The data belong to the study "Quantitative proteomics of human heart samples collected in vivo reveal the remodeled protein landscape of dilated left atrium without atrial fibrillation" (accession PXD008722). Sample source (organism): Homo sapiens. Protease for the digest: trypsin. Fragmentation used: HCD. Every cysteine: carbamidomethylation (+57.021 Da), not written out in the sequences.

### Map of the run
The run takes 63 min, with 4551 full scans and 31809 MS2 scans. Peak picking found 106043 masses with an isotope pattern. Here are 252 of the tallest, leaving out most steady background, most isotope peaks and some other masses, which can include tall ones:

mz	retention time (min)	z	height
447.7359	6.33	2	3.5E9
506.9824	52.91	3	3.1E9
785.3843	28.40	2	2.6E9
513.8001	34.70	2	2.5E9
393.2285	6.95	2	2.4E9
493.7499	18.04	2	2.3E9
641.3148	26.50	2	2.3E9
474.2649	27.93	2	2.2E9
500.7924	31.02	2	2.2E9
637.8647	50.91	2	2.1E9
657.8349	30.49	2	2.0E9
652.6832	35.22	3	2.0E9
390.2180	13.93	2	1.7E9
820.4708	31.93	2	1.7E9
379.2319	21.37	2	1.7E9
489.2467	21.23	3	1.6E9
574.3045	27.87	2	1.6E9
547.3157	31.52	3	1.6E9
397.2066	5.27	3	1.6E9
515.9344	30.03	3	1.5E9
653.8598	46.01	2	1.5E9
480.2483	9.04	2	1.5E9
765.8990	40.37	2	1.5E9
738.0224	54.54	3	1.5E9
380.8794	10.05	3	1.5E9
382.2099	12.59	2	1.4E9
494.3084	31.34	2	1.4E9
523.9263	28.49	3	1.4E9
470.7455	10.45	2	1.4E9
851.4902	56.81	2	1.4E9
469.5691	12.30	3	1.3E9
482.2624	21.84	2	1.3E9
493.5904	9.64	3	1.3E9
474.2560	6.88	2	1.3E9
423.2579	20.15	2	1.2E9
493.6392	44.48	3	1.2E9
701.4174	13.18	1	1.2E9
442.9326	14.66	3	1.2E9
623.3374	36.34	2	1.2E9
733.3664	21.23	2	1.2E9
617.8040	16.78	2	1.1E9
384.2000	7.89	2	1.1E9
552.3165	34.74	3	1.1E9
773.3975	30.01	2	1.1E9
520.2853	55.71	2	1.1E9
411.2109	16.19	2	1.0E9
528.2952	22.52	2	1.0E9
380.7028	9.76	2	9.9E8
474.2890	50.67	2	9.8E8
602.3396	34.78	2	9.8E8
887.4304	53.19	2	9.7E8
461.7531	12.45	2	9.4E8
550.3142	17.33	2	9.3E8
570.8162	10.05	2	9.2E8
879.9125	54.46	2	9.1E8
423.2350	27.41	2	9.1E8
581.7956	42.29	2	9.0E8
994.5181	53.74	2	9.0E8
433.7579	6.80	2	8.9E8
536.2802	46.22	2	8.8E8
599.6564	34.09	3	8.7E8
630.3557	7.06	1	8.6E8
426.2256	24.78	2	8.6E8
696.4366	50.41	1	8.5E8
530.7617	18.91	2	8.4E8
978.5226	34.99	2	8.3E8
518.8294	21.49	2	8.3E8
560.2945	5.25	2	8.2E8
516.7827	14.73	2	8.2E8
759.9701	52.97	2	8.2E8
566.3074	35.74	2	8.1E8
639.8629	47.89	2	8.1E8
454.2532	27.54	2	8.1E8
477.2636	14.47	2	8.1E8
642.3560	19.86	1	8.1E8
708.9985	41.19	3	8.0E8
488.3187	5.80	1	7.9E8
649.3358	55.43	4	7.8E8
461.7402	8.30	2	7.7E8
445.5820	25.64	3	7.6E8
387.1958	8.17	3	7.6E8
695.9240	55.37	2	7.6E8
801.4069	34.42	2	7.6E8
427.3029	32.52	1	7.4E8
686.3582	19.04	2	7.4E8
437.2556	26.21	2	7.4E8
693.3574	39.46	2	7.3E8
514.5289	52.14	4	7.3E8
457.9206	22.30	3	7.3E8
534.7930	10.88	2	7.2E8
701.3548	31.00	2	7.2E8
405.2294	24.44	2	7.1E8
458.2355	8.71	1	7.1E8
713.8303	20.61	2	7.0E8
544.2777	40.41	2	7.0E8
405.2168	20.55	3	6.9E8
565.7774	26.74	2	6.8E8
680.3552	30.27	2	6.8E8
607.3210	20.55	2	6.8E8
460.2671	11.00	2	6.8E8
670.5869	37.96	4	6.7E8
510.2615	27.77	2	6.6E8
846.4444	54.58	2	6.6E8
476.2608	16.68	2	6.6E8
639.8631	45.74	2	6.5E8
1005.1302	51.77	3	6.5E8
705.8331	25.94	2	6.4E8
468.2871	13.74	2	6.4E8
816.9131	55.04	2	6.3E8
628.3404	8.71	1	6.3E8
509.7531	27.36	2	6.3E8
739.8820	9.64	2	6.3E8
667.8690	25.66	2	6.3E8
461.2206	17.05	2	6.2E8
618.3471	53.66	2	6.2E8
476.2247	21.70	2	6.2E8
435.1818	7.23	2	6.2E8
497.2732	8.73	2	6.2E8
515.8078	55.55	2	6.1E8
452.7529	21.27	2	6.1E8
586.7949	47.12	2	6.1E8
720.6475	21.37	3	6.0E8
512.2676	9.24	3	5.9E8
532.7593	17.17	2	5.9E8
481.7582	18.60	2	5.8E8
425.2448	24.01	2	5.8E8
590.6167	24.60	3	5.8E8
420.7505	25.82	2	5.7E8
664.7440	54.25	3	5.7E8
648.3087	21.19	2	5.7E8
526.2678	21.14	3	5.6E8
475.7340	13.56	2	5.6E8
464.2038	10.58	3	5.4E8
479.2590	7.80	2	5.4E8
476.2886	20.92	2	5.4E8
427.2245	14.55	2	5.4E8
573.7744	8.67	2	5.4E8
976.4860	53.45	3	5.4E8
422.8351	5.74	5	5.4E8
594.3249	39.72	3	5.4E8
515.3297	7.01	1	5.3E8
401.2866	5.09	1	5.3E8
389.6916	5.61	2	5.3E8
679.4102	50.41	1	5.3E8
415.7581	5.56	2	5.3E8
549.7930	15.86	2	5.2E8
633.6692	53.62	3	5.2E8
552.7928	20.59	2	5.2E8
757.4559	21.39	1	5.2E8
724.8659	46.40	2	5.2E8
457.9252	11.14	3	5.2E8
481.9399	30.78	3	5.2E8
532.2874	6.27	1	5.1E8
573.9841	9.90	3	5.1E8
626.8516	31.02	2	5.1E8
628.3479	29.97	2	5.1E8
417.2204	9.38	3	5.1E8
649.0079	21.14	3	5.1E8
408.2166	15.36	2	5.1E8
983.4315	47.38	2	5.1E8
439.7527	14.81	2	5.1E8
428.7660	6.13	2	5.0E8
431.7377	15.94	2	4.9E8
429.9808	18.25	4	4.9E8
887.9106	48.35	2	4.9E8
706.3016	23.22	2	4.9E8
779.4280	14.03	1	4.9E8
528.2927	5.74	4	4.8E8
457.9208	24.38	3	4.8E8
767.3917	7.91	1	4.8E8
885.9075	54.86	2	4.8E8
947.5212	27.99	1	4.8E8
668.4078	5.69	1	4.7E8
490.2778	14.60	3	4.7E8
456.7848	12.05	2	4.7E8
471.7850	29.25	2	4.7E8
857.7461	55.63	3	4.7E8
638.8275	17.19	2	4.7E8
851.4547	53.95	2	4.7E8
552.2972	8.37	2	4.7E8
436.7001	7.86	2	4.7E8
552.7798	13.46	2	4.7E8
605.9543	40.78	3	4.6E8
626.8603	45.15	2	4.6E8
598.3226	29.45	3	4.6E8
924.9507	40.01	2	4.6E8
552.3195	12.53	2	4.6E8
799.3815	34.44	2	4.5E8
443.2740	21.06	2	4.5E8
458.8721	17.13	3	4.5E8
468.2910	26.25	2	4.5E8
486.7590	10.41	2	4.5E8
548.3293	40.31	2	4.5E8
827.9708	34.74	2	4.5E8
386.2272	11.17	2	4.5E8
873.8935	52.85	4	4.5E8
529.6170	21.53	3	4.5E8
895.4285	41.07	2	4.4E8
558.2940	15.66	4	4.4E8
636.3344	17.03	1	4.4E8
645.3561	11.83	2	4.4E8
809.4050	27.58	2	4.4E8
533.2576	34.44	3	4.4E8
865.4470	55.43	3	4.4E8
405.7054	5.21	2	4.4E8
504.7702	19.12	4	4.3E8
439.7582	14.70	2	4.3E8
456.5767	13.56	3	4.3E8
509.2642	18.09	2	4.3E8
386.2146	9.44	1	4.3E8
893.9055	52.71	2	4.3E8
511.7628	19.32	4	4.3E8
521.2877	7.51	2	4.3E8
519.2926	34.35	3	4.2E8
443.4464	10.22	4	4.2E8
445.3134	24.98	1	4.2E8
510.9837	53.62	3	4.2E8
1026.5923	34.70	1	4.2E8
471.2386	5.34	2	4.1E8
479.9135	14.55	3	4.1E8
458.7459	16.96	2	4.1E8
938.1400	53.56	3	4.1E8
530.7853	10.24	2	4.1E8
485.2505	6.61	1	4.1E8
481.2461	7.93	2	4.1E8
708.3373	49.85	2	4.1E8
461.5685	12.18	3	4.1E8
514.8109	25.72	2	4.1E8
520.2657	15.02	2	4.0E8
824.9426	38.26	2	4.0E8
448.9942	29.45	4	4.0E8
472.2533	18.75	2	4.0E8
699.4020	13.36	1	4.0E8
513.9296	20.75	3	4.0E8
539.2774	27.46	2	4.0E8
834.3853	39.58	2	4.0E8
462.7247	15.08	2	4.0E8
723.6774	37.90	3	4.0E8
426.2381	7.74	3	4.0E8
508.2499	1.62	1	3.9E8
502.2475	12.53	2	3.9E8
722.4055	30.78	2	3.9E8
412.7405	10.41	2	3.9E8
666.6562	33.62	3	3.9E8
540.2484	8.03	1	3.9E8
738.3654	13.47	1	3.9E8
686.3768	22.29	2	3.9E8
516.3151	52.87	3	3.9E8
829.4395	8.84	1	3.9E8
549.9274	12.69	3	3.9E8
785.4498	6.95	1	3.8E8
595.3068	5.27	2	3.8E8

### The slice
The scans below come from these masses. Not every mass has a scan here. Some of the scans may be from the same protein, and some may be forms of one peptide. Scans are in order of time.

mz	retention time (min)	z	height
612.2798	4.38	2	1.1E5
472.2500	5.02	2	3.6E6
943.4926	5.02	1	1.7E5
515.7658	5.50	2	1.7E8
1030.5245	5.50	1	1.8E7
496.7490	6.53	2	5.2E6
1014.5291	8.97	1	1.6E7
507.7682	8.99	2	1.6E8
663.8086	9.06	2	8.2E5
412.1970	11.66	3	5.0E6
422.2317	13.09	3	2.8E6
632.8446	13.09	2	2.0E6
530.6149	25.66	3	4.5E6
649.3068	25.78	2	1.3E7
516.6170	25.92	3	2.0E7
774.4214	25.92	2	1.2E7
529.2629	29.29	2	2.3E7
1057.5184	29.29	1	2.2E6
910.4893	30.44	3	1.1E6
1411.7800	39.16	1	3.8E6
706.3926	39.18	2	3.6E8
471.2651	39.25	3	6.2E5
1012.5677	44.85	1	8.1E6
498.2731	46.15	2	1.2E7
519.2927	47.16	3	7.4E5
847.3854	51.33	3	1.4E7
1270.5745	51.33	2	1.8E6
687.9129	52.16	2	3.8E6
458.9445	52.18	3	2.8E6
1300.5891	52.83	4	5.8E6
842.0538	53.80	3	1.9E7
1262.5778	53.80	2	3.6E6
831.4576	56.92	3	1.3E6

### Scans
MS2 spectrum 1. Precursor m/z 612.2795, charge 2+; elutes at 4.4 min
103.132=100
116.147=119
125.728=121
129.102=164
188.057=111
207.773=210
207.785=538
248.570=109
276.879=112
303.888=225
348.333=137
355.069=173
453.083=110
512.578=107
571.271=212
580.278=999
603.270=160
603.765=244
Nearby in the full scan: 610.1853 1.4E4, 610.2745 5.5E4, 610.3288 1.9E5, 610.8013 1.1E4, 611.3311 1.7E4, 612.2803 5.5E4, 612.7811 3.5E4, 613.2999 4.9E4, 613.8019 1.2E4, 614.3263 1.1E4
Assigned peaks: no assignments
Possible identities: no confident match

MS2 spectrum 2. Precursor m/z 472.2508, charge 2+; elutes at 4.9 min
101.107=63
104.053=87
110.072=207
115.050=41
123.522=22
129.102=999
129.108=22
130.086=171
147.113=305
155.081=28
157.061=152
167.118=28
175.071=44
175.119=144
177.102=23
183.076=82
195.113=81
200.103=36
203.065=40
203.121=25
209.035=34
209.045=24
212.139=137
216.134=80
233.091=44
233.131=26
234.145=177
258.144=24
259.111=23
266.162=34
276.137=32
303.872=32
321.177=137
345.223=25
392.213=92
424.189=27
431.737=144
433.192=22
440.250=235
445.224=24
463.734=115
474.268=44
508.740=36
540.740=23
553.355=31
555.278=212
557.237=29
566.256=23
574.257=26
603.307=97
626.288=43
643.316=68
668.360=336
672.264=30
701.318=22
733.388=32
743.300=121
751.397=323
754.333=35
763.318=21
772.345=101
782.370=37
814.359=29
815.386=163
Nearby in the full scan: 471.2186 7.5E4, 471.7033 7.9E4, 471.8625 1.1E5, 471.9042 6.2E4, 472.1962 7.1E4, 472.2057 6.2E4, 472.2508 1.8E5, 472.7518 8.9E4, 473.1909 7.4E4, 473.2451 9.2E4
Assigned peaks: {"147.113": "y1", "234.145": "y2", "321.177": "y3", "392.213": "y4", "555.278": "y5", "668.360": "y6", "276.137": "b2", "129.102": "y1-H2O", "130.086": "y1-NH3", "216.134": "y2-H2O", "751.397": "y7-CH4SO", "212.139": "b2-CH4SO", "259.111": "b2-NH3", "733.388": "b7-CH4SO", "101.107": "a1", "440.250": "p-CH4SO^2", "463.734": "p-NH3^2", "424.189": "internal-M[+15.9949]IY", "104.053": "imm(M)"}
Possible identities:
- KM[+15.9949]IYASSK 0.99
Protein: Cofilin-1 (CFL1, P23528) (or a close relative)

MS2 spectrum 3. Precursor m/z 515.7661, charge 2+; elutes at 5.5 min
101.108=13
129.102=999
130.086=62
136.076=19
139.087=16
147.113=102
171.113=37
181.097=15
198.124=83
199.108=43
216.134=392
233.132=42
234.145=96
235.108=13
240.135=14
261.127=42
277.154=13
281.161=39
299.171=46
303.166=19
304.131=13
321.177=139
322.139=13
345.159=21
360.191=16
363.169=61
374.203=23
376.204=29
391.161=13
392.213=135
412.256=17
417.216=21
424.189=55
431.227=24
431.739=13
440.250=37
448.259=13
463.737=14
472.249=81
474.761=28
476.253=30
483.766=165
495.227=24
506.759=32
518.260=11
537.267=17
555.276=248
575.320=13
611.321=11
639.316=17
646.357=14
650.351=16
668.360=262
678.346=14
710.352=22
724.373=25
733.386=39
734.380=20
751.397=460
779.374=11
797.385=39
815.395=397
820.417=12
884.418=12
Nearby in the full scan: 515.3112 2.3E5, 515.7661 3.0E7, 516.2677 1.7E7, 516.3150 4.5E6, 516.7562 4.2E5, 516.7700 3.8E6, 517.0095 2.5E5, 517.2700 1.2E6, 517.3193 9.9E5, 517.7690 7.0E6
Compared with scan 2, this peptide measures about 87.03 Da heavier. The peaks in common include that scan's y1, y2, y3, y4, y5 and y6. Shifted by that mass: scan 2's b2 to 363.169 (b3 here).
Assigned peaks: {"147.113": "y1", "234.145": "y2", "321.177": "y3", "392.213": "y4", "555.276": "y5", "668.360": "y6", "815.395": "y7", "472.249": "y8^2", "216.134": "b2", "363.169": "b3", "476.253": "b4", "639.316": "b5", "710.352": "b6", "797.385": "b7", "884.418": "b8", "129.102": "y1-H2O", "130.086": "y1-NH3", "303.166": "y3-H2O", "374.203": "y4-H2O", "537.267": "y5-H2O", "650.351": "y6-H2O", "751.397": "y7-CH4SO", "440.250": "y8-CH4SO^2", "463.737": "y8-NH3^2", "198.124": "b2-H2O", "199.108": "b2-NH3", "299.171": "b3-CH4SO", "345.159": "b3-H2O", "412.256": "b4-CH4SO", "575.320": "b5-CH4SO", "646.357": "b6-CH4SO", "733.386": "b7-CH4SO", "779.374": "b7-H2O", "820.417": "b8-CH4SO", "448.259": "a4", "611.321": "a5", "483.766": "p-CH4SO^2", "506.759": "p-H2O^2", "233.132": "internal-M[+15.9949]I-CO", "235.108": "internal-YA", "261.127": "internal-M[+15.9949]I", "277.154": "internal-IY", "304.131": "internal-YAS-H2O", "322.139": "internal-YAS", "424.189": "internal-M[+15.9949]IY", "495.227": "internal-M[+15.9949]IYA", "101.108": "imm(K)", "136.076": "imm(Y)"}
Possible identities:
- SKM[+15.9949]IYASSK 0.99
Protein: Cofilin-1 (CFL1, P23528) (or a close relative)

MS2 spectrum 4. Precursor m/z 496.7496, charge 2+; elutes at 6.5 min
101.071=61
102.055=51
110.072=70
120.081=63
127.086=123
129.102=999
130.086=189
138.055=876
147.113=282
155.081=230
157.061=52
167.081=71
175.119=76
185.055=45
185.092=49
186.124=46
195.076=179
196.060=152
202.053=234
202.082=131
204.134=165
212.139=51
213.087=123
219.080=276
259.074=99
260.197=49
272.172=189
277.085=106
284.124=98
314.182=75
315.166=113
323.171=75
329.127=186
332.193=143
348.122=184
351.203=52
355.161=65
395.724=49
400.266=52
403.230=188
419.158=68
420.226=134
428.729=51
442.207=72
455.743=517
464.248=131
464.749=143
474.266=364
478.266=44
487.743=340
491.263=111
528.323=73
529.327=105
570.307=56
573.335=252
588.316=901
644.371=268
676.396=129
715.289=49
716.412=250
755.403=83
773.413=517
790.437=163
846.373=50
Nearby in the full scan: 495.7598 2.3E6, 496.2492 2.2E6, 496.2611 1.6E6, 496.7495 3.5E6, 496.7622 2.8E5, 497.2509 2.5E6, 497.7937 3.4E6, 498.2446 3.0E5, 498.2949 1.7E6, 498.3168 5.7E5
Assigned peaks: {"147.113": "y1", "260.197": "y2", "420.226": "y3", "491.263": "y4", "588.316": "y5", "716.412": "y6", "277.085": "b2", "129.102": "y1-H2O", "130.086": "y1-NH3", "213.087": "b2-CH4SO", "259.074": "b2-H2O", "715.289": "b6-H2O", "102.055": "a1", "464.749": "p-CH4SO^2", "487.743": "p-H2O^2", "329.127": "internal-PAC"}
Possible identities:
- EM[+15.9949]KPACIK 0.99
Protein: Mitochondrial Rho GTPase 1 (RHOT1, Q8IXI2)

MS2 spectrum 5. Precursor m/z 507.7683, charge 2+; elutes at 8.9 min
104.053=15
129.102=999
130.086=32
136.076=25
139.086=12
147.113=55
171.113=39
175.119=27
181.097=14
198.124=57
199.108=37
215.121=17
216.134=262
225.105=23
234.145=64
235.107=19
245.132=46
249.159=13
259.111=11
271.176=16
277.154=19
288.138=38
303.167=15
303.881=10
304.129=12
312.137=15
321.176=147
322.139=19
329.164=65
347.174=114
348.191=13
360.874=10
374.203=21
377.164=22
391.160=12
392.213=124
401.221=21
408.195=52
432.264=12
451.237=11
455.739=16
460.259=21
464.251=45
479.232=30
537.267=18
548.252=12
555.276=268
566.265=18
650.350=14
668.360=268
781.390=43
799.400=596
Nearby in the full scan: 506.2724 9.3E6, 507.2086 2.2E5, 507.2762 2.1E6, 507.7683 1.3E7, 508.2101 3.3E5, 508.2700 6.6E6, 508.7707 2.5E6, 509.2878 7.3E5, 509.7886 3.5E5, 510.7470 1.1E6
Relative to scan 3, the neutral mass is about 16.00 Da lighter. The peaks in common include scan 3's b2, y1, y2, y3, y4, y5 and y6. Shifted by that mass, divided by the ion's charge: that scan's b3 to 347.174, b4 to 460.259, b7 to 781.390, y7 to 799.400, y8^2 to 464.251.
Assigned peaks: {"147.113": "y1", "234.145": "y2", "321.176": "y3", "392.213": "y4", "555.276": "y5", "668.360": "y6", "799.400": "y7", "464.251": "y8^2", "216.134": "b2", "347.174": "b3", "460.259": "b4", "781.390": "b7", "129.102": "y1-H2O", "130.086": "y1-NH3", "303.167": "y3-H2O", "374.203": "y4-H2O", "537.267": "y5-H2O", "650.350": "y6-H2O", "455.739": "y8-NH3^2", "198.124": "b2-H2O", "199.108": "b2-NH3", "329.164": "b3-H2O", "432.264": "a4", "235.107": "internal-YA", "245.132": "internal-MI", "249.159": "internal-IY-CO", "277.154": "internal-IY", "304.129": "internal-YAS-H2O", "322.139": "internal-YAS", "348.191": "internal-IYA", "408.195": "internal-MIY", "479.232": "internal-MIYA", "104.053": "imm(M)", "136.076": "imm(Y)"}
Possible identities:
- SKMIYASSK 0.99
Protein: Cofilin-1 (CFL1, P23528) (or a close relative)

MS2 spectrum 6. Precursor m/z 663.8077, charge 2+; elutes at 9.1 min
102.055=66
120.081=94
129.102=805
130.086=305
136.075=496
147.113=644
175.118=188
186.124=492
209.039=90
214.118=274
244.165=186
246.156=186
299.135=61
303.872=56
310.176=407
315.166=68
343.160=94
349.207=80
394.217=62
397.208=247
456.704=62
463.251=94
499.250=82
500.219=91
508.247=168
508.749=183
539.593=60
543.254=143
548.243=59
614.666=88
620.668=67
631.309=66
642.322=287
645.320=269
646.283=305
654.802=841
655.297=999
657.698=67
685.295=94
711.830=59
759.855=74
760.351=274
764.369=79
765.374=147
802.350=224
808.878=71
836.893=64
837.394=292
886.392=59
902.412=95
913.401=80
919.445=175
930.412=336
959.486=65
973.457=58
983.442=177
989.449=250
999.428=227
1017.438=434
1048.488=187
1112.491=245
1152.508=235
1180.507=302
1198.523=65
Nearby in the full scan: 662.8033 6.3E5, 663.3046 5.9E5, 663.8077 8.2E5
Assigned peaks: {"147.113": "y1", "310.176": "y2", "397.208": "y3", "685.295": "y5", "913.401": "y7", "543.254": "b4", "642.322": "b5", "802.350": "b6", "930.412": "b7", "1017.438": "b8", "1180.507": "b9", "129.102": "y1-H2O", "130.086": "y1-NH3", "508.247": "y4-NH3", "456.704": "b7-H2O^2", "999.428": "b8-H2O", "500.219": "b8-H2O^2", "902.412": "a7", "989.449": "a8", "1152.508": "a9", "654.802": "p-H2O^2", "655.297": "p-NH3^2", "102.055": "imm(E)", "136.075": "imm(Y)"}
Possible identities:
- QRQ[+0.9840]EVCQSYK 0.50
- Q[+0.9840]RQEVCQSYK 0.50
The doubt is over which residue is modified.
Protein: Annexin A6 (ANXA6, P08133)

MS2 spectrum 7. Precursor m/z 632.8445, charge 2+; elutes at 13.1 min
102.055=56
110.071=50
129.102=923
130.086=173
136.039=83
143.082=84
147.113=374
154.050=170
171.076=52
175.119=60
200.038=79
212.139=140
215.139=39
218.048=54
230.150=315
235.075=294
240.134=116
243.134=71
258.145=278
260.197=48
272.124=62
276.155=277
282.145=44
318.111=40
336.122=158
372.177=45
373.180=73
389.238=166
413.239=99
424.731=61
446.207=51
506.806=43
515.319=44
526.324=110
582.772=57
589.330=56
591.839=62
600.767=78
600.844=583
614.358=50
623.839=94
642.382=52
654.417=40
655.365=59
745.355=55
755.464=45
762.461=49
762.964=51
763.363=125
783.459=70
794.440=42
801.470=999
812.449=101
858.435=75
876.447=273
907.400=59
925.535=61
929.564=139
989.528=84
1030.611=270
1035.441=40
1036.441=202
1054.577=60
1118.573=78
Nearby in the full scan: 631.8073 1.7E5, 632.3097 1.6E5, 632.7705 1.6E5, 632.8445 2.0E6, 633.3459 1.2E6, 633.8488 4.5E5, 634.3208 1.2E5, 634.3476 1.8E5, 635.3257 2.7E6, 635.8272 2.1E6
Assigned peaks: {"147.113": "y1", "276.155": "y2", "389.238": "y3", "801.470": "y7", "929.564": "y8", "1030.611": "y9", "589.330": "y10^2", "235.075": "b2", "336.122": "b3", "763.363": "b7", "876.447": "b8", "989.528": "b9", "1118.573": "b10", "129.102": "y1-H2O", "130.086": "y1-NH3", "258.145": "y2-H2O", "783.459": "y7-H2O", "506.806": "y9-H2O^2", "171.076": "b2-CH4SO", "272.124": "b3-CH4SO", "318.111": "b3-H2O", "446.207": "b4-H2O", "745.355": "b7-H2O", "373.180": "b7-H2O^2", "812.449": "b8-CH4SO", "858.435": "b8-H2O", "925.535": "b9-CH4SO", "1054.577": "b10-CH4SO", "600.844": "p-CH4SO^2", "623.839": "p-H2O^2", "212.139": "internal-TK-H2O", "215.139": "internal-TI", "230.150": "internal-TK", "243.134": "internal-IE", "413.239": "internal-PTTI", "526.324": "internal-PTTII", "655.365": "internal-PTTIIE", "102.055": "imm(E)"}
Possible identities:
- SM[+15.9949]TKPTTIIEK 0.99
Protein: Fatty acid-binding protein, heart (FABP3, P05413)

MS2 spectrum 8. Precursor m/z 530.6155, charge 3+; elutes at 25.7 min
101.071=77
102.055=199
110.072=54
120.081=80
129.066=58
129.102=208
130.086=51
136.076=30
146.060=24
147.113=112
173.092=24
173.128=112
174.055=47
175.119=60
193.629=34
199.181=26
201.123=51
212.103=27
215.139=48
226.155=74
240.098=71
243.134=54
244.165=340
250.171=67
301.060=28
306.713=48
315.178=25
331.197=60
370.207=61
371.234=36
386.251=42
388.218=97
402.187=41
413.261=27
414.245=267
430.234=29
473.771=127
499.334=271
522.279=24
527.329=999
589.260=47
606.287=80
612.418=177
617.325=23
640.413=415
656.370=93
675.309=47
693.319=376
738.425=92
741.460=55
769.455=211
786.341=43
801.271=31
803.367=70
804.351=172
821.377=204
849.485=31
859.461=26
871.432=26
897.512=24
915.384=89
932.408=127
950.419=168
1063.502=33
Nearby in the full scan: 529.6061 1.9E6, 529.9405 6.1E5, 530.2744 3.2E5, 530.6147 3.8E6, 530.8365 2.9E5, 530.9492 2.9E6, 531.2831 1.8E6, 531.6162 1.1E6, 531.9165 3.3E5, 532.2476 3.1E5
Assigned peaks: no assignments
Possible identities: unknown

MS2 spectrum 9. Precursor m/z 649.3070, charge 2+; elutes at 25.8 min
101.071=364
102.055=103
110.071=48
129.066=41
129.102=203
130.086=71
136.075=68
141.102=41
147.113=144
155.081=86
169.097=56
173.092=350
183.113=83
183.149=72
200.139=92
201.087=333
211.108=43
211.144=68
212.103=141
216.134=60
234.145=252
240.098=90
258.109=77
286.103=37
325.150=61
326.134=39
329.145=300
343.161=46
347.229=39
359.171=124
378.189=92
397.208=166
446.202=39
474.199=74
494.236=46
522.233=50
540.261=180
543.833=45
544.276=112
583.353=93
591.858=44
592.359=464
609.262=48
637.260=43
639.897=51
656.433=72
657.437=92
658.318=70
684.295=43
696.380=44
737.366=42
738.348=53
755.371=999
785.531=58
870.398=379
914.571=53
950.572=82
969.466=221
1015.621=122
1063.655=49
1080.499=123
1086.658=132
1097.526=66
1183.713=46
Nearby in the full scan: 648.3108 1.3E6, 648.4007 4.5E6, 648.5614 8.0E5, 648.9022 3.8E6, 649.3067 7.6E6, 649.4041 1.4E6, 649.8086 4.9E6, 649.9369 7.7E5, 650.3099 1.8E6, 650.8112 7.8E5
Assigned peaks: {"147.113": "y1", "234.145": "y2", "397.208": "y3", "544.276": "y4", "658.318": "y5", "755.371": "y6", "378.189": "y6^2", "870.398": "y7", "969.466": "y8", "1097.526": "y9", "201.087": "b2", "329.145": "b3", "129.102": "y1-H2O", "130.086": "y1-NH3", "216.134": "y2-H2O", "737.366": "y6-H2O", "738.348": "y6-NH3", "1080.499": "y9-NH3", "540.261": "y9-H2O^2", "173.092": "a2", "212.103": "internal-PN", "240.098": "internal-EQ-H2O", "258.109": "internal-EQ", "343.161": "internal-QVD", "359.171": "internal-PNF", "474.199": "internal-DPNF", "522.233": "internal-PNFY", "609.262": "internal-PNFYS", "101.071": "imm(Q)", "102.055": "imm(E)", "136.075": "imm(Y)"}
Possible identities:
- AEQVDPNFYSK 0.99
Protein: Regulator of microtubule dynamics protein 1 (RMDN1, Q96DB5)

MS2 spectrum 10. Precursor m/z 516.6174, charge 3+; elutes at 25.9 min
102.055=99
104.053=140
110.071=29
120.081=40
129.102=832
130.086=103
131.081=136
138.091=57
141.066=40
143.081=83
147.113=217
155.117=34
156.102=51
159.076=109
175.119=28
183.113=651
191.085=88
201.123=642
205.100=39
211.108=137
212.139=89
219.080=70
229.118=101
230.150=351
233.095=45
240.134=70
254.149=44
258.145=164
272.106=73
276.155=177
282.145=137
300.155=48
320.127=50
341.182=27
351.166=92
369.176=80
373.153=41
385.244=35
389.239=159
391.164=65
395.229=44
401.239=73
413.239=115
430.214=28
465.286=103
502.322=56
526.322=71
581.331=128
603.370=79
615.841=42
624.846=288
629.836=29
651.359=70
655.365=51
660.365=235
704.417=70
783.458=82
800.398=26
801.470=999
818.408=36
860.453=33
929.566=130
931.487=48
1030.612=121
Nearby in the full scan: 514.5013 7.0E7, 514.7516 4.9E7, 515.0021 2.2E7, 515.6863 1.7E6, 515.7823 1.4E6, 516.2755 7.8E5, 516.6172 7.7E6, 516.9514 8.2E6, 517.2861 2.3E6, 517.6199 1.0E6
Relative to scan 7, the neutral mass is about 283.16 Da heavier. Recurring here: scan 7's y1, y2, y3, y7, y8 and y9.
Assigned peaks: {"147.113": "y1", "276.155": "y2", "389.239": "y3", "502.322": "y4", "603.370": "y5", "704.417": "y6", "801.470": "y7", "401.239": "y7^2", "929.566": "y8", "465.286": "y8^2", "1030.612": "y9", "581.331": "y10^2", "624.846": "y11^2", "660.365": "y12^2", "229.118": "b2", "300.155": "b3", "129.102": "y1-H2O", "130.086": "y1-NH3", "258.145": "y2-H2O", "783.458": "y7-H2O", "615.841": "y11-H2O^2", "651.359": "y12-H2O^2", "211.108": "b2-H2O", "282.145": "b3-H2O", "369.176": "b4-H2O", "102.055": "a1", "201.123": "a2", "131.081": "internal-AS-CO", "141.066": "internal-AS-H2O", "159.076": "internal-AS", "191.085": "internal-SM-CO", "205.100": "internal-MT-CO", "212.139": "internal-TK-H2O", "219.080": "internal-SM", "230.150": "internal-TK", "233.095": "internal-MT", "320.127": "internal-SMT", "391.164": "internal-ASMT", "413.239": "internal-PTTI", "526.322": "internal-PTTII", "655.365": "internal-PTTIIE", "104.053": "imm(M)"}
Possible identities:
- Q[+0.9840]VASMTKPTTIIEK 0.99
Protein: Fatty acid-binding protein, heart (FABP3, P05413)

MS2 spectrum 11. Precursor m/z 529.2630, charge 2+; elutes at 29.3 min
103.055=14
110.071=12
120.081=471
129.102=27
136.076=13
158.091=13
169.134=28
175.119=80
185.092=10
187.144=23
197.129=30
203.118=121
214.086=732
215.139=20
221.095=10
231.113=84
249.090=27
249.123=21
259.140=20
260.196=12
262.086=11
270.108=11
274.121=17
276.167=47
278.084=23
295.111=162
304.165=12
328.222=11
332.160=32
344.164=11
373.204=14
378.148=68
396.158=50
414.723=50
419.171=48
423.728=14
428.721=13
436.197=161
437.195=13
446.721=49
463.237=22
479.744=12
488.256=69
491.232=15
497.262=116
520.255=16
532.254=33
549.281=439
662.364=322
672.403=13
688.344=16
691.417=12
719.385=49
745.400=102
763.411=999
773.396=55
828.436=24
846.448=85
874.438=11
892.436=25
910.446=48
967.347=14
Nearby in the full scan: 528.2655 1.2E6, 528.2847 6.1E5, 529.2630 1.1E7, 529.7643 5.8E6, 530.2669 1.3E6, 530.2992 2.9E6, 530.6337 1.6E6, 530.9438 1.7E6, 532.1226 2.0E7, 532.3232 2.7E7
Assigned peaks: {"175.119": "y1", "276.167": "y2", "436.197": "y3", "549.281": "y4", "662.364": "y5", "763.411": "y6", "910.446": "y7", "295.111": "b2", "396.158": "b3", "158.091": "y1-NH3", "259.140": "y2-NH3", "419.171": "y3-NH3", "532.254": "y4-NH3", "745.400": "y6-H2O", "373.204": "y6-H2O^2", "846.448": "y7-CH4SO", "892.436": "y7-H2O", "446.721": "y7-H2O^2", "231.113": "b2-CH4SO", "332.160": "b3-CH4SO", "378.148": "b3-H2O", "491.232": "b4-H2O", "497.262": "p-CH4SO^2", "520.255": "p-H2O^2", "187.144": "internal-TI-CO", "197.129": "internal-TI-H2O", "215.139": "internal-TI", "221.095": "internal-M[+15.9949]T-CO", "249.090": "internal-M[+15.9949]T", "262.086": "internal-CT", "274.121": "internal-LC", "328.222": "internal-TIL", "488.256": "internal-TILC", "120.081": "imm(F)"}
Possible identities:
- FM[+15.9949]TILCTR 0.99
Protein: Annexin A6 (ANXA6, P08133)

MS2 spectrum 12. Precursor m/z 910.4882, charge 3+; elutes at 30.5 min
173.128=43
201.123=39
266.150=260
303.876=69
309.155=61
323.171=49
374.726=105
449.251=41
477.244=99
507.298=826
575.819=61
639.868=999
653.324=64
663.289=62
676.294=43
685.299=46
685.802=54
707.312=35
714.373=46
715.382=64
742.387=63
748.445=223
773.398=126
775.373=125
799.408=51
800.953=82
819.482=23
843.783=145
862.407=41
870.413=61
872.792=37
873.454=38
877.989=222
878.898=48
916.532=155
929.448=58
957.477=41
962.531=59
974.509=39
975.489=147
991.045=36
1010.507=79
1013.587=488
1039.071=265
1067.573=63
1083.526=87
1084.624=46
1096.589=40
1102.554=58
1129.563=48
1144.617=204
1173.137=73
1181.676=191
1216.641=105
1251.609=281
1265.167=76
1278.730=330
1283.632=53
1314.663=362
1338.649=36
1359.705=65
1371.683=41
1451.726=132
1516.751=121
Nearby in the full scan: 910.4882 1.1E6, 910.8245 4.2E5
Assigned peaks: {"748.445": "y7", "374.726": "y7^2", "819.482": "y8", "916.532": "y9", "1013.587": "y10", "507.298": "y10^2", "1084.624": "y11", "1181.676": "y12", "1278.730": "y13", "639.868": "y13^2", "800.953": "y17^2", "877.989": "y19^2", "1039.071": "y23^2", "1067.573": "y24^2", "1144.617": "y26^2", "1173.137": "y27^2", "1216.641": "y28^2", "1265.167": "y29^2", "843.783": "y29^3", "872.792": "y30^3", "201.123": "b2", "653.324": "b8", "975.489": "b12", "1129.563": "b14", "1283.632": "b16", "1451.726": "b18", "957.477": "b12-H2O", "173.128": "a2", "266.150": "internal-PAP", "309.155": "internal-PGGP", "323.171": "internal-PGPA", "477.244": "internal-PGPAPG"}
Possible identities:
- ISPSGPGGPGPAPGPGPAPPAPPAPPPRGPK 0.99
Protein: SH3 and multiple ankyrin repeat domains protein 3 (SHANK3, Q9BYB0)

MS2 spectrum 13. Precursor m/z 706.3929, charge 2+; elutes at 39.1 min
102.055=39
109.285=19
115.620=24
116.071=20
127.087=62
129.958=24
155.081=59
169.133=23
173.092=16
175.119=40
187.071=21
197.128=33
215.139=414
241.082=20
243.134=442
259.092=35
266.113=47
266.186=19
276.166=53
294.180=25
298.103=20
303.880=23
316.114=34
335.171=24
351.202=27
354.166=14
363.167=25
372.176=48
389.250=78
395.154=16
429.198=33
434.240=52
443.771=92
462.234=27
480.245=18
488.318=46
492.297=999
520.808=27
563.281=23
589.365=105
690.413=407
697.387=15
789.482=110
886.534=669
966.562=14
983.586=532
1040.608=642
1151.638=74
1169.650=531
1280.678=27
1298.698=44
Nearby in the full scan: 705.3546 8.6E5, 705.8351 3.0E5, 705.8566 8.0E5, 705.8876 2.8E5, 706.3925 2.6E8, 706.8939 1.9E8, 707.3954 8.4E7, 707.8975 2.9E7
Assigned peaks: {"175.119": "y1", "276.166": "y2", "389.250": "y3", "488.318": "y4", "589.365": "y5", "690.413": "y6", "789.482": "y7", "886.534": "y8", "443.771": "y8^2", "983.586": "y9", "492.297": "y9^2", "1040.608": "y10", "520.808": "y10^2", "1169.650": "y11", "1298.698": "y12", "243.134": "b2", "372.176": "b3", "429.198": "b4", "966.562": "y9-NH3", "1151.638": "y11-H2O", "1280.678": "y12-H2O", "354.166": "b3-H2O", "215.139": "a2", "697.387": "p-H2O^2", "127.087": "internal-GP-CO", "155.081": "internal-GP", "169.133": "internal-PV-CO", "187.071": "internal-EG", "197.128": "internal-PV", "241.082": "internal-EE-H2O", "259.092": "internal-EE", "294.180": "internal-PPV", "298.103": "internal-EEG-H2O", "316.114": "internal-EEG", "351.202": "internal-GPPV", "102.055": "imm(E)"}
Possible identities:
- LEEGPPVTTVLTR 0.99
Protein: Pyruvate dehydrogenase E1 component subunit alpha, somatic form, mitochondrial (PDHA1, P08559) (or a close relative)

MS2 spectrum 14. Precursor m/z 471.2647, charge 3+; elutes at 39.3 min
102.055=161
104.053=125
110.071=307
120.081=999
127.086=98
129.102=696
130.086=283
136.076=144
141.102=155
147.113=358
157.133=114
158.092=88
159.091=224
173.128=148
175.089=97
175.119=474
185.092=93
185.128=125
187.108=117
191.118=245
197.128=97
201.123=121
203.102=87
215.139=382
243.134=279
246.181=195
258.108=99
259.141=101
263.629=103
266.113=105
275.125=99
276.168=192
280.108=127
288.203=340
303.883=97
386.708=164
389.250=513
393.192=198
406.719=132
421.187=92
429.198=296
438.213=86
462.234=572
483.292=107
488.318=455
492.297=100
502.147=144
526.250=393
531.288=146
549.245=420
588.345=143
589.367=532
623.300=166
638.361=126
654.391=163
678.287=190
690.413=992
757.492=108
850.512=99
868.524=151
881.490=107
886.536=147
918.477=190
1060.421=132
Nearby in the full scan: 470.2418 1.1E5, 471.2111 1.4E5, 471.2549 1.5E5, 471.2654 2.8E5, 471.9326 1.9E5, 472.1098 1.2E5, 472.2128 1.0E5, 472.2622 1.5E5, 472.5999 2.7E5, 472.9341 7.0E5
Same neutral mass as scan 13, in a different charge state and at about the same time. The peaks in common include scan 13's y1, y2, y3, y4, y5, y6, y8 and y9^2.
Assigned peaks: {"175.119": "y1", "276.168": "y2", "389.250": "y3", "488.318": "y4", "589.367": "y5", "690.413": "y6", "886.536": "y8", "492.297": "y9^2", "243.134": "b2", "429.198": "b4", "526.250": "b5", "623.300": "b6", "158.092": "y1-NH3", "259.141": "y2-NH3", "868.524": "y8-H2O", "483.292": "y9-H2O^2", "215.139": "a2", "102.055": "imm(E)"}
Possible identities:
- LEEGPPVTTVLTR 0.99
Protein: Pyruvate dehydrogenase E1 component subunit alpha, somatic form, mitochondrial (PDHA1, P08559) (or a close relative)

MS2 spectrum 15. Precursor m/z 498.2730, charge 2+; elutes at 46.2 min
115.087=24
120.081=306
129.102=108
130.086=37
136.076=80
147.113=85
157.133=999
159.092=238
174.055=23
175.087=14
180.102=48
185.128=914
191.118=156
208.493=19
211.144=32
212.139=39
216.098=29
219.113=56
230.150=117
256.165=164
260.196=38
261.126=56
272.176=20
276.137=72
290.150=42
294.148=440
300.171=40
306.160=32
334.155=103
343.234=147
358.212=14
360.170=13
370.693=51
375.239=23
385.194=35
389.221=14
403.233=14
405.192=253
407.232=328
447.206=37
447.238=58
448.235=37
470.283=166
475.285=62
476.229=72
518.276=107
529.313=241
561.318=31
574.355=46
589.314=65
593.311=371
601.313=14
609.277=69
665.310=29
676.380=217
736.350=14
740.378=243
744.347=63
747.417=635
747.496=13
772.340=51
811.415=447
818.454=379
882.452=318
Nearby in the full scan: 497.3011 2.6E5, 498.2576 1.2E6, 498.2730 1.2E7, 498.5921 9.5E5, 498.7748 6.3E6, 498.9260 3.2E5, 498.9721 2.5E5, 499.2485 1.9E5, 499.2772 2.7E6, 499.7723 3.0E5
Assigned peaks: {"147.113": "y1", "294.148": "y2", "407.232": "y3", "593.311": "y4", "740.378": "y5", "370.693": "y5^2", "811.415": "y6", "882.452": "y7", "185.128": "b2", "256.165": "b3", "403.233": "b4", "589.314": "b5", "129.102": "y1-H2O", "130.086": "y1-NH3", "230.150": "y2-CH4SO", "276.137": "y2-H2O", "343.234": "y3-CH4SO", "389.221": "y3-H2O", "529.313": "y4-CH4SO", "676.380": "y5-CH4SO", "747.417": "y6-CH4SO", "818.454": "y7-CH4SO", "157.133": "a2", "375.239": "a4", "561.318": "a5", "191.118": "internal-AF-CO", "219.113": "internal-AF", "261.126": "internal-LM[+15.9949]", "272.176": "internal-WL-CO", "290.150": "internal-AAF", "300.171": "internal-WL", "306.160": "internal-FW-CO", "334.155": "internal-FW", "405.192": "internal-AFW", "447.206": "internal-WLM[+15.9949]", "447.238": "internal-FWL", "476.229": "internal-AAFW", "518.276": "internal-AFWL", "120.081": "imm(F)", "159.092": "imm(W)"}
Possible identities:
- LAAFWLM[+15.9949]K 0.99
Protein: Regulator of microtubule dynamics protein 1 (RMDN1, Q96DB5)

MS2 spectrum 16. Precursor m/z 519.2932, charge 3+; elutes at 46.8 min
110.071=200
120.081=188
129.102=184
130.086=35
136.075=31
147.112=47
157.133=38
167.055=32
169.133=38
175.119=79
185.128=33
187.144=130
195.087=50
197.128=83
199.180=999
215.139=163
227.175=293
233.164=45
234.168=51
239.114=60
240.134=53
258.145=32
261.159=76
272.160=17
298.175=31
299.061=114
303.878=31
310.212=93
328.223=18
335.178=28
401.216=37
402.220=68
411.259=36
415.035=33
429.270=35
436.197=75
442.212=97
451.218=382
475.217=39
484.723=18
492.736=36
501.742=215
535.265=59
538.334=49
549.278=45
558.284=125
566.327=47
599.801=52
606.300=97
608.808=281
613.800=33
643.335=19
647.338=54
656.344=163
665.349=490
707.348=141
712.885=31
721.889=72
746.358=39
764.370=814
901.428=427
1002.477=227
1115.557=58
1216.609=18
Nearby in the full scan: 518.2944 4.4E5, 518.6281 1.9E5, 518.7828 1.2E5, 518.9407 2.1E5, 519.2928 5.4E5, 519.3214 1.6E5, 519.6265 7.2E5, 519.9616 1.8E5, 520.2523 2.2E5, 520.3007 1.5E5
Assigned peaks: {"175.119": "y1", "436.197": "y3", "535.265": "y4", "606.300": "y5", "707.348": "y6", "764.370": "y7", "901.428": "y8", "451.218": "y8^2", "1002.477": "y9", "501.742": "y9^2", "1115.557": "y10", "558.284": "y10^2", "1216.609": "y11", "608.808": "y11^2", "665.349": "y12^2", "721.889": "y13^2", "227.175": "b2", "746.358": "y7-H2O", "442.212": "y8-H2O^2", "492.736": "y9-H2O^2", "549.278": "y10-H2O^2", "599.801": "y11-H2O^2", "656.344": "y12-H2O^2", "712.885": "y13-H2O^2", "199.180": "a2", "187.144": "internal-LT-CO", "195.087": "internal-HG", "197.128": "internal-LT-H2O", "215.139": "internal-LT", "239.114": "internal-TH", "272.160": "internal-TAV", "310.212": "internal-ILT-H2O", "328.223": "internal-ILT", "429.270": "internal-LTLT", "110.071": "imm(H)"}
Possible identities:
- LILTLTHGTAVCTR 0.99
Protein: Fatty acid-binding protein, heart (FABP3, P05413)

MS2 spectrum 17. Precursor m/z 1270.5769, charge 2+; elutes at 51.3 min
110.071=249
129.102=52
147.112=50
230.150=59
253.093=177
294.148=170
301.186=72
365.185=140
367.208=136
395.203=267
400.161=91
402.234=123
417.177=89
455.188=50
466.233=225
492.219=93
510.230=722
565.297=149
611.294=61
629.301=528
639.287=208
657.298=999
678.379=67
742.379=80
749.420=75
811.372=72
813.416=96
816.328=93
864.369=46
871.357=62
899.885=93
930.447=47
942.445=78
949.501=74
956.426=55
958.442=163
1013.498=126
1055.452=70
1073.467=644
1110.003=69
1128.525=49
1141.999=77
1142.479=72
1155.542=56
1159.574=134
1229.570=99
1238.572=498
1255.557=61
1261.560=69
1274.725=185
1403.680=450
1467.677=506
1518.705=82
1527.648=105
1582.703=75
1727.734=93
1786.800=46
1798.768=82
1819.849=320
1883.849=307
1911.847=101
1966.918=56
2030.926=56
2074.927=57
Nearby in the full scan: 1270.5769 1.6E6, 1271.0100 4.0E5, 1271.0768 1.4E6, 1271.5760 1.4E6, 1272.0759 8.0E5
Assigned peaks: {"147.112": "y1", "294.148": "y2", "365.185": "y3", "466.233": "y4", "629.301": "y5", "742.379": "y6", "813.416": "y7", "1013.498": "y9", "1128.525": "y10", "1467.677": "y13", "1582.703": "y14", "1786.800": "y16", "1883.849": "y17", "2030.926": "y18", "1141.999": "y20^2", "395.203": "b4", "510.230": "b5", "657.298": "b6", "811.372": "b8", "958.442": "b9", "1073.467": "b10", "1527.648": "b14", "1727.734": "b16", "864.369": "b16^2", "1798.768": "b17", "899.885": "b17^2", "1911.847": "b18", "956.426": "b18^2", "2074.927": "b19", "129.102": "y1-H2O", "301.186": "y3-CH4SO", "402.234": "y4-CH4SO", "565.297": "y5-CH4SO", "678.379": "y6-CH4SO", "749.420": "y7-CH4SO", "949.501": "y9-CH4SO", "1238.572": "y11-H2O", "1403.680": "y13-CH4SO", "1518.705": "y14-CH4SO", "1819.849": "y17-CH4SO", "1966.918": "y18-CH4SO", "1110.003": "y20-CH4SO^2", "492.219": "b5-H2O", "639.287": "b6-H2O", "1055.452": "b10-H2O", "230.150": "a3", "367.208": "a4", "930.447": "a9", "1261.560": "p-H2O^2", "253.093": "internal-HD", "400.161": "internal-HDF", "417.177": "internal-DFPG", "455.188": "internal-DPNQ", "110.071": "imm(H)"}
Possible identities:
- GSIHDFPGFDPNQDAEALYTAM[+15.9949]K 0.99
Protein: Annexin A6 (ANXA6, P08133)

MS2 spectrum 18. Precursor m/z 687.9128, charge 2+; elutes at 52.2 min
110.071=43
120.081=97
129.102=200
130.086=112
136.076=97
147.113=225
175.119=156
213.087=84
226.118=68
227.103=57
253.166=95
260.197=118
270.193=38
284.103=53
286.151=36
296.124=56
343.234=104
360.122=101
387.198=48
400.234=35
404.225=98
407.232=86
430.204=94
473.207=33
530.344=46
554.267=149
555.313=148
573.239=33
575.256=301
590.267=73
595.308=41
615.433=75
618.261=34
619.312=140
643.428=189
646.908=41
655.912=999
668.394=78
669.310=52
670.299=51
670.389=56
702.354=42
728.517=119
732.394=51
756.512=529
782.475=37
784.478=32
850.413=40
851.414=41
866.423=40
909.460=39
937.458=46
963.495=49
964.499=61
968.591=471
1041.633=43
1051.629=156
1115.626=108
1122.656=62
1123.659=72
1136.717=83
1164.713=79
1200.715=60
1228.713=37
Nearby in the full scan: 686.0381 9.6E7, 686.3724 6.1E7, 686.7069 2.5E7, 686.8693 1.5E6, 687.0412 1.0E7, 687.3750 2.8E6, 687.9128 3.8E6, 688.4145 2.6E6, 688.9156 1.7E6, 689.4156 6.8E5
Assigned peaks: {"147.113": "y1", "260.197": "y2", "407.232": "y3", "619.312": "y5", "732.394": "y6", "270.193": "b2", "530.344": "b4", "643.428": "b5", "756.512": "b6", "968.591": "b8", "1115.626": "b9", "1228.713": "b10", "129.102": "y1-H2O", "130.086": "y1-NH3", "343.234": "y3-CH4SO", "555.313": "y5-CH4SO", "668.394": "y6-CH4SO", "1041.633": "y9-CH4SO", "253.166": "b2-NH3", "400.234": "b3-NH3", "1051.629": "b9-CH4SO", "1164.713": "b10-CH4SO", "615.433": "a5", "728.517": "a6", "1200.715": "a10", "655.912": "p-CH4SO^2", "360.122": "internal-PDM[+15.9949]", "473.207": "internal-LPDM[+15.9949]", "120.081": "imm(F)"}
Possible identities:
- IRFLILPDM[+15.9949]LK 0.99
Protein: Small nuclear ribonucleoprotein Sm D3 (SNRPD3, P62318)

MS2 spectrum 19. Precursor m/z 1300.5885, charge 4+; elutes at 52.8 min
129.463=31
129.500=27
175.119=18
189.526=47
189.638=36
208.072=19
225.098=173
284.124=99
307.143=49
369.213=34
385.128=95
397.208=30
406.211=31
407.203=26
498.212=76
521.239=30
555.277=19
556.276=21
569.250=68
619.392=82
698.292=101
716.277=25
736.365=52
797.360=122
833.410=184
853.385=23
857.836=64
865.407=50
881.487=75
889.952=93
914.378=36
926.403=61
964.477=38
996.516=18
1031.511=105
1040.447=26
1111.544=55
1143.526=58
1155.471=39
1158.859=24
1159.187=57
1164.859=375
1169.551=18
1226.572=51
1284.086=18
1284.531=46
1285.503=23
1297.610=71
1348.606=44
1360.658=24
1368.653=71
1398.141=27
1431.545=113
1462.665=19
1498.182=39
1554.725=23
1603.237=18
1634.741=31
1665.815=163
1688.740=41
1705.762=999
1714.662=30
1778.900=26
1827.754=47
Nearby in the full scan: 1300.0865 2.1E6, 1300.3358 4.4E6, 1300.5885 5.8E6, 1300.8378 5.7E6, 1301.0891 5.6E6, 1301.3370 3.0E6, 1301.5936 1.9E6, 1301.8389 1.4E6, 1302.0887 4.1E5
Assigned peaks: no assignments
Possible identities: unidentified

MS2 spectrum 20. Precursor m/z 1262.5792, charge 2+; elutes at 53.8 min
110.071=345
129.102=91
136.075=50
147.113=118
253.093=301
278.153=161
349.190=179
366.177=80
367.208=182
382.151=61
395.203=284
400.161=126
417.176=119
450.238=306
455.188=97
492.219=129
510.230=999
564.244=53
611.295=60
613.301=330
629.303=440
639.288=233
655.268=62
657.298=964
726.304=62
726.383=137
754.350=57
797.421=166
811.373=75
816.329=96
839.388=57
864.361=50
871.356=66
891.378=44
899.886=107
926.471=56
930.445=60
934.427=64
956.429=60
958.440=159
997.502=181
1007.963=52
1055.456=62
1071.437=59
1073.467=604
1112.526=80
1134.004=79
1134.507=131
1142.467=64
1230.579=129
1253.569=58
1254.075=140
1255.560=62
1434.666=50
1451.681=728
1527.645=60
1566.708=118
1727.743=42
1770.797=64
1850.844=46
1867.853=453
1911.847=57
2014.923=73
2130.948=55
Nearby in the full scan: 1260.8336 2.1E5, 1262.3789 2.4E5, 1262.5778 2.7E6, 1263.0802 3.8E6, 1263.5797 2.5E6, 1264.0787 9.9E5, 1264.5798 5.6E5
Compared with scan 17, the neutral mass is about 16.00 Da lighter. The peaks in common include that scan's b9, b10, b14, b16^2, b17^2, b18, b18^2 and y1. Moved by the same mass: scan 17's y2 to 278.153, y3 to 349.190, y4 to 450.238, y5 to 613.301, y6 to 726.383.
Assigned peaks: {"147.113": "y1", "278.153": "y2", "349.190": "y3", "450.238": "y4", "613.301": "y5", "726.383": "y6", "797.421": "y7", "926.471": "y8", "997.502": "y9", "1112.526": "y10", "1451.681": "y13", "1566.708": "y14", "1770.797": "y16", "1867.853": "y17", "934.427": "y17^2", "2014.923": "y18", "1007.963": "y18^2", "1134.004": "y20^2", "395.203": "b4", "510.230": "b5", "657.298": "b6", "754.350": "b7", "811.373": "b8", "958.440": "b9", "1073.467": "b10", "1527.645": "b14", "864.361": "b16^2", "899.886": "b17^2", "1911.847": "b18", "956.429": "b18^2", "129.102": "y1-H2O", "1434.666": "y13-NH3", "492.219": "b5-H2O", "639.288": "b6-H2O", "1055.456": "b10-H2O", "891.378": "b17-NH3^2", "367.208": "a4", "629.303": "a6", "930.445": "a9", "1253.569": "p-H2O^2", "253.093": "internal-HD", "366.177": "internal-IHD", "400.161": "internal-HDF", "417.176": "internal-DFPG", "455.188": "internal-DPNQ", "655.268": "internal-PNQDAE", "110.071": "imm(H)", "136.075": "imm(Y)", "1134.507": "y20^2+i", "1254.075": "p-H2O^2+i"}
Possible identities:
- GSIHDFPGFDPNQDAEALYTAMK 0.99
Protein: Annexin A6 (ANXA6, P08133)

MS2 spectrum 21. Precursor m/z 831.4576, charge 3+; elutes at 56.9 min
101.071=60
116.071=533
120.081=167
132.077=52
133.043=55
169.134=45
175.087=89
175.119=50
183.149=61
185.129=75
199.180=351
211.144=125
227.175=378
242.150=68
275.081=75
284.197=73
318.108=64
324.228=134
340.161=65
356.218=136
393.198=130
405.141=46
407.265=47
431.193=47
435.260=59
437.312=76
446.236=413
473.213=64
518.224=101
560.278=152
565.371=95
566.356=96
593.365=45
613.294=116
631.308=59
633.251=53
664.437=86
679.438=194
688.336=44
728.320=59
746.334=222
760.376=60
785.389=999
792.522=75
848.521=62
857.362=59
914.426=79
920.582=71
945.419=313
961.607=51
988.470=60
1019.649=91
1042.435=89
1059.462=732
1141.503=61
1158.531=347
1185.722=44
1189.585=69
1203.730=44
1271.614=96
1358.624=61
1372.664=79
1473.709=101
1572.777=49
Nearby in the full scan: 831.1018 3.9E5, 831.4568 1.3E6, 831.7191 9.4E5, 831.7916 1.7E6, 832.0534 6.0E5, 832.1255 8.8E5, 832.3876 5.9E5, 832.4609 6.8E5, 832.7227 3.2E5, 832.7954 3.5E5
Assigned peaks: {"175.119": "y1", "446.236": "y4", "560.278": "y5", "688.336": "y6", "785.389": "y7", "393.198": "y7^2", "945.419": "y8", "473.213": "y8^2", "1059.462": "y9", "1158.531": "y10", "1271.614": "y11", "1372.664": "y12", "1473.709": "y13", "1572.777": "y14", "227.175": "b2", "356.218": "b3", "566.356": "b5", "679.438": "b6", "792.522": "b7", "920.582": "b8", "1019.649": "b9", "1042.435": "y9-NH3", "1141.503": "y10-NH3", "435.260": "b4-H2O", "1203.730": "b11-H2O", "199.180": "a2", "183.149": "internal-PL-CO", "211.144": "internal-PL", "242.150": "internal-IQ", "275.081": "internal-NC", "324.228": "internal-PLI", "340.161": "internal-PQN", "437.312": "internal-PLII", "565.371": "internal-PLIIQ", "664.437": "internal-PLIIQV", "101.071": "imm(Q)", "133.043": "imm(C(cam))"}
Possible identities:
- LLEPLIIQVTTLVNCPQNPSSR 0.99
Protein: Catenin alpha-3 (CTNNA3, Q9UI47)

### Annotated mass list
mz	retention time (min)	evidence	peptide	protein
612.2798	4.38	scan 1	unassigned	-
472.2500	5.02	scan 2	KM[+15.9949]IYASSK	CFL1 (or a close relative)
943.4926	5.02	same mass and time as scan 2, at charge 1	KM[+15.9949]IYASSK	CFL1 (or a close relative)
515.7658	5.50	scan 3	SKM[+15.9949]IYASSK	CFL1 (or a close relative)
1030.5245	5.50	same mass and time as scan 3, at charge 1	SKM[+15.9949]IYASSK	CFL1 (or a close relative)
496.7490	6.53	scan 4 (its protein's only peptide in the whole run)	EM[+15.9949]KPACIK	RHOT1 (rests on one peptide)
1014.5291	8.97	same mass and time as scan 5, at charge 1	SKMIYASSK	CFL1 (or a close relative)
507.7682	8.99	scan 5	SKMIYASSK	CFL1 (or a close relative)
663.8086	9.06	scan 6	QRQ[+0.9840]EVCQSYK (site uncertain)	ANXA6
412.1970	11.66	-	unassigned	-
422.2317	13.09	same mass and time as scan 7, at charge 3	SM[+15.9949]TKPTTIIEK	FABP3
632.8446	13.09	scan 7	SM[+15.9949]TKPTTIIEK	FABP3
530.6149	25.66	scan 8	unassigned	-
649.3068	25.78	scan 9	AEQVDPNFYSK	RMDN1
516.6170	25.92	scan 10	Q[+0.9840]VASMTKPTTIIEK	FABP3
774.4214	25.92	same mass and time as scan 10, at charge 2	Q[+0.9840]VASMTKPTTIIEK	FABP3
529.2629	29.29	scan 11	FM[+15.9949]TILCTR	ANXA6
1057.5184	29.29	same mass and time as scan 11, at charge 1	FM[+15.9949]TILCTR	ANXA6
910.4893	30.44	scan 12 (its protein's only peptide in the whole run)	ISPSGPGGPGPAPGPGPAPPAPPAPPPRGPK	SHANK3 (rests on one peptide)
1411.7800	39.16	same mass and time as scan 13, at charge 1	LEEGPPVTTVLTR	PDHA1 (or a close relative)
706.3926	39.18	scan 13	LEEGPPVTTVLTR	PDHA1 (or a close relative)
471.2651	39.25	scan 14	LEEGPPVTTVLTR	PDHA1 (or a close relative)
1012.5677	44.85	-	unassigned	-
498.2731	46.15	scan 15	LAAFWLM[+15.9949]K	RMDN1
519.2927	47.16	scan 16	LILTLTHGTAVCTR	FABP3
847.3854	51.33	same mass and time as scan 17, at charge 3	GSIHDFPGFDPNQDAEALYTAM[+15.9949]K	ANXA6
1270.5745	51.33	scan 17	GSIHDFPGFDPNQDAEALYTAM[+15.9949]K	ANXA6
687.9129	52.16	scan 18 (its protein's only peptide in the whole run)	IRFLILPDM[+15.9949]LK	SNRPD3 (rests on one peptide)
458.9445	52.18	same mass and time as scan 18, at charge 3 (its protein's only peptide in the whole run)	IRFLILPDM[+15.9949]LK	SNRPD3 (rests on one peptide)
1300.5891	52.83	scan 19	unassigned	-
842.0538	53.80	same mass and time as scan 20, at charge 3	GSIHDFPGFDPNQDAEALYTAMK	ANXA6
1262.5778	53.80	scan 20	GSIHDFPGFDPNQDAEALYTAMK	ANXA6
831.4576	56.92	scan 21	LLEPLIIQVTTLVNCPQNPSSR	CTNNA3

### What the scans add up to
- Scans 2, 3 and 5: 2 peptides of Cofilin-1 (CFL1, P23528). These scans cover residues 113-121 of its 166 residues. Each could also come from a close relative.
- Scans 6, 11, 17 and 20: 3 peptides of Annexin A6 (ANXA6, P08133). These scans cover residues 12-34, 54-63 and 547-554 of its 673 residues.
- Scans 7, 10 and 16: 3 peptides of Fatty acid-binding protein, heart (FABP3, P05413). These scans cover residues 32-45 and 114-127 of its 133 residues.
- Scans 9 and 15: 2 peptides of Regulator of microtubule dynamics protein 1 (RMDN1, Q96DB5). These scans cover residues 251-261 and 278-285 of its 314 residues.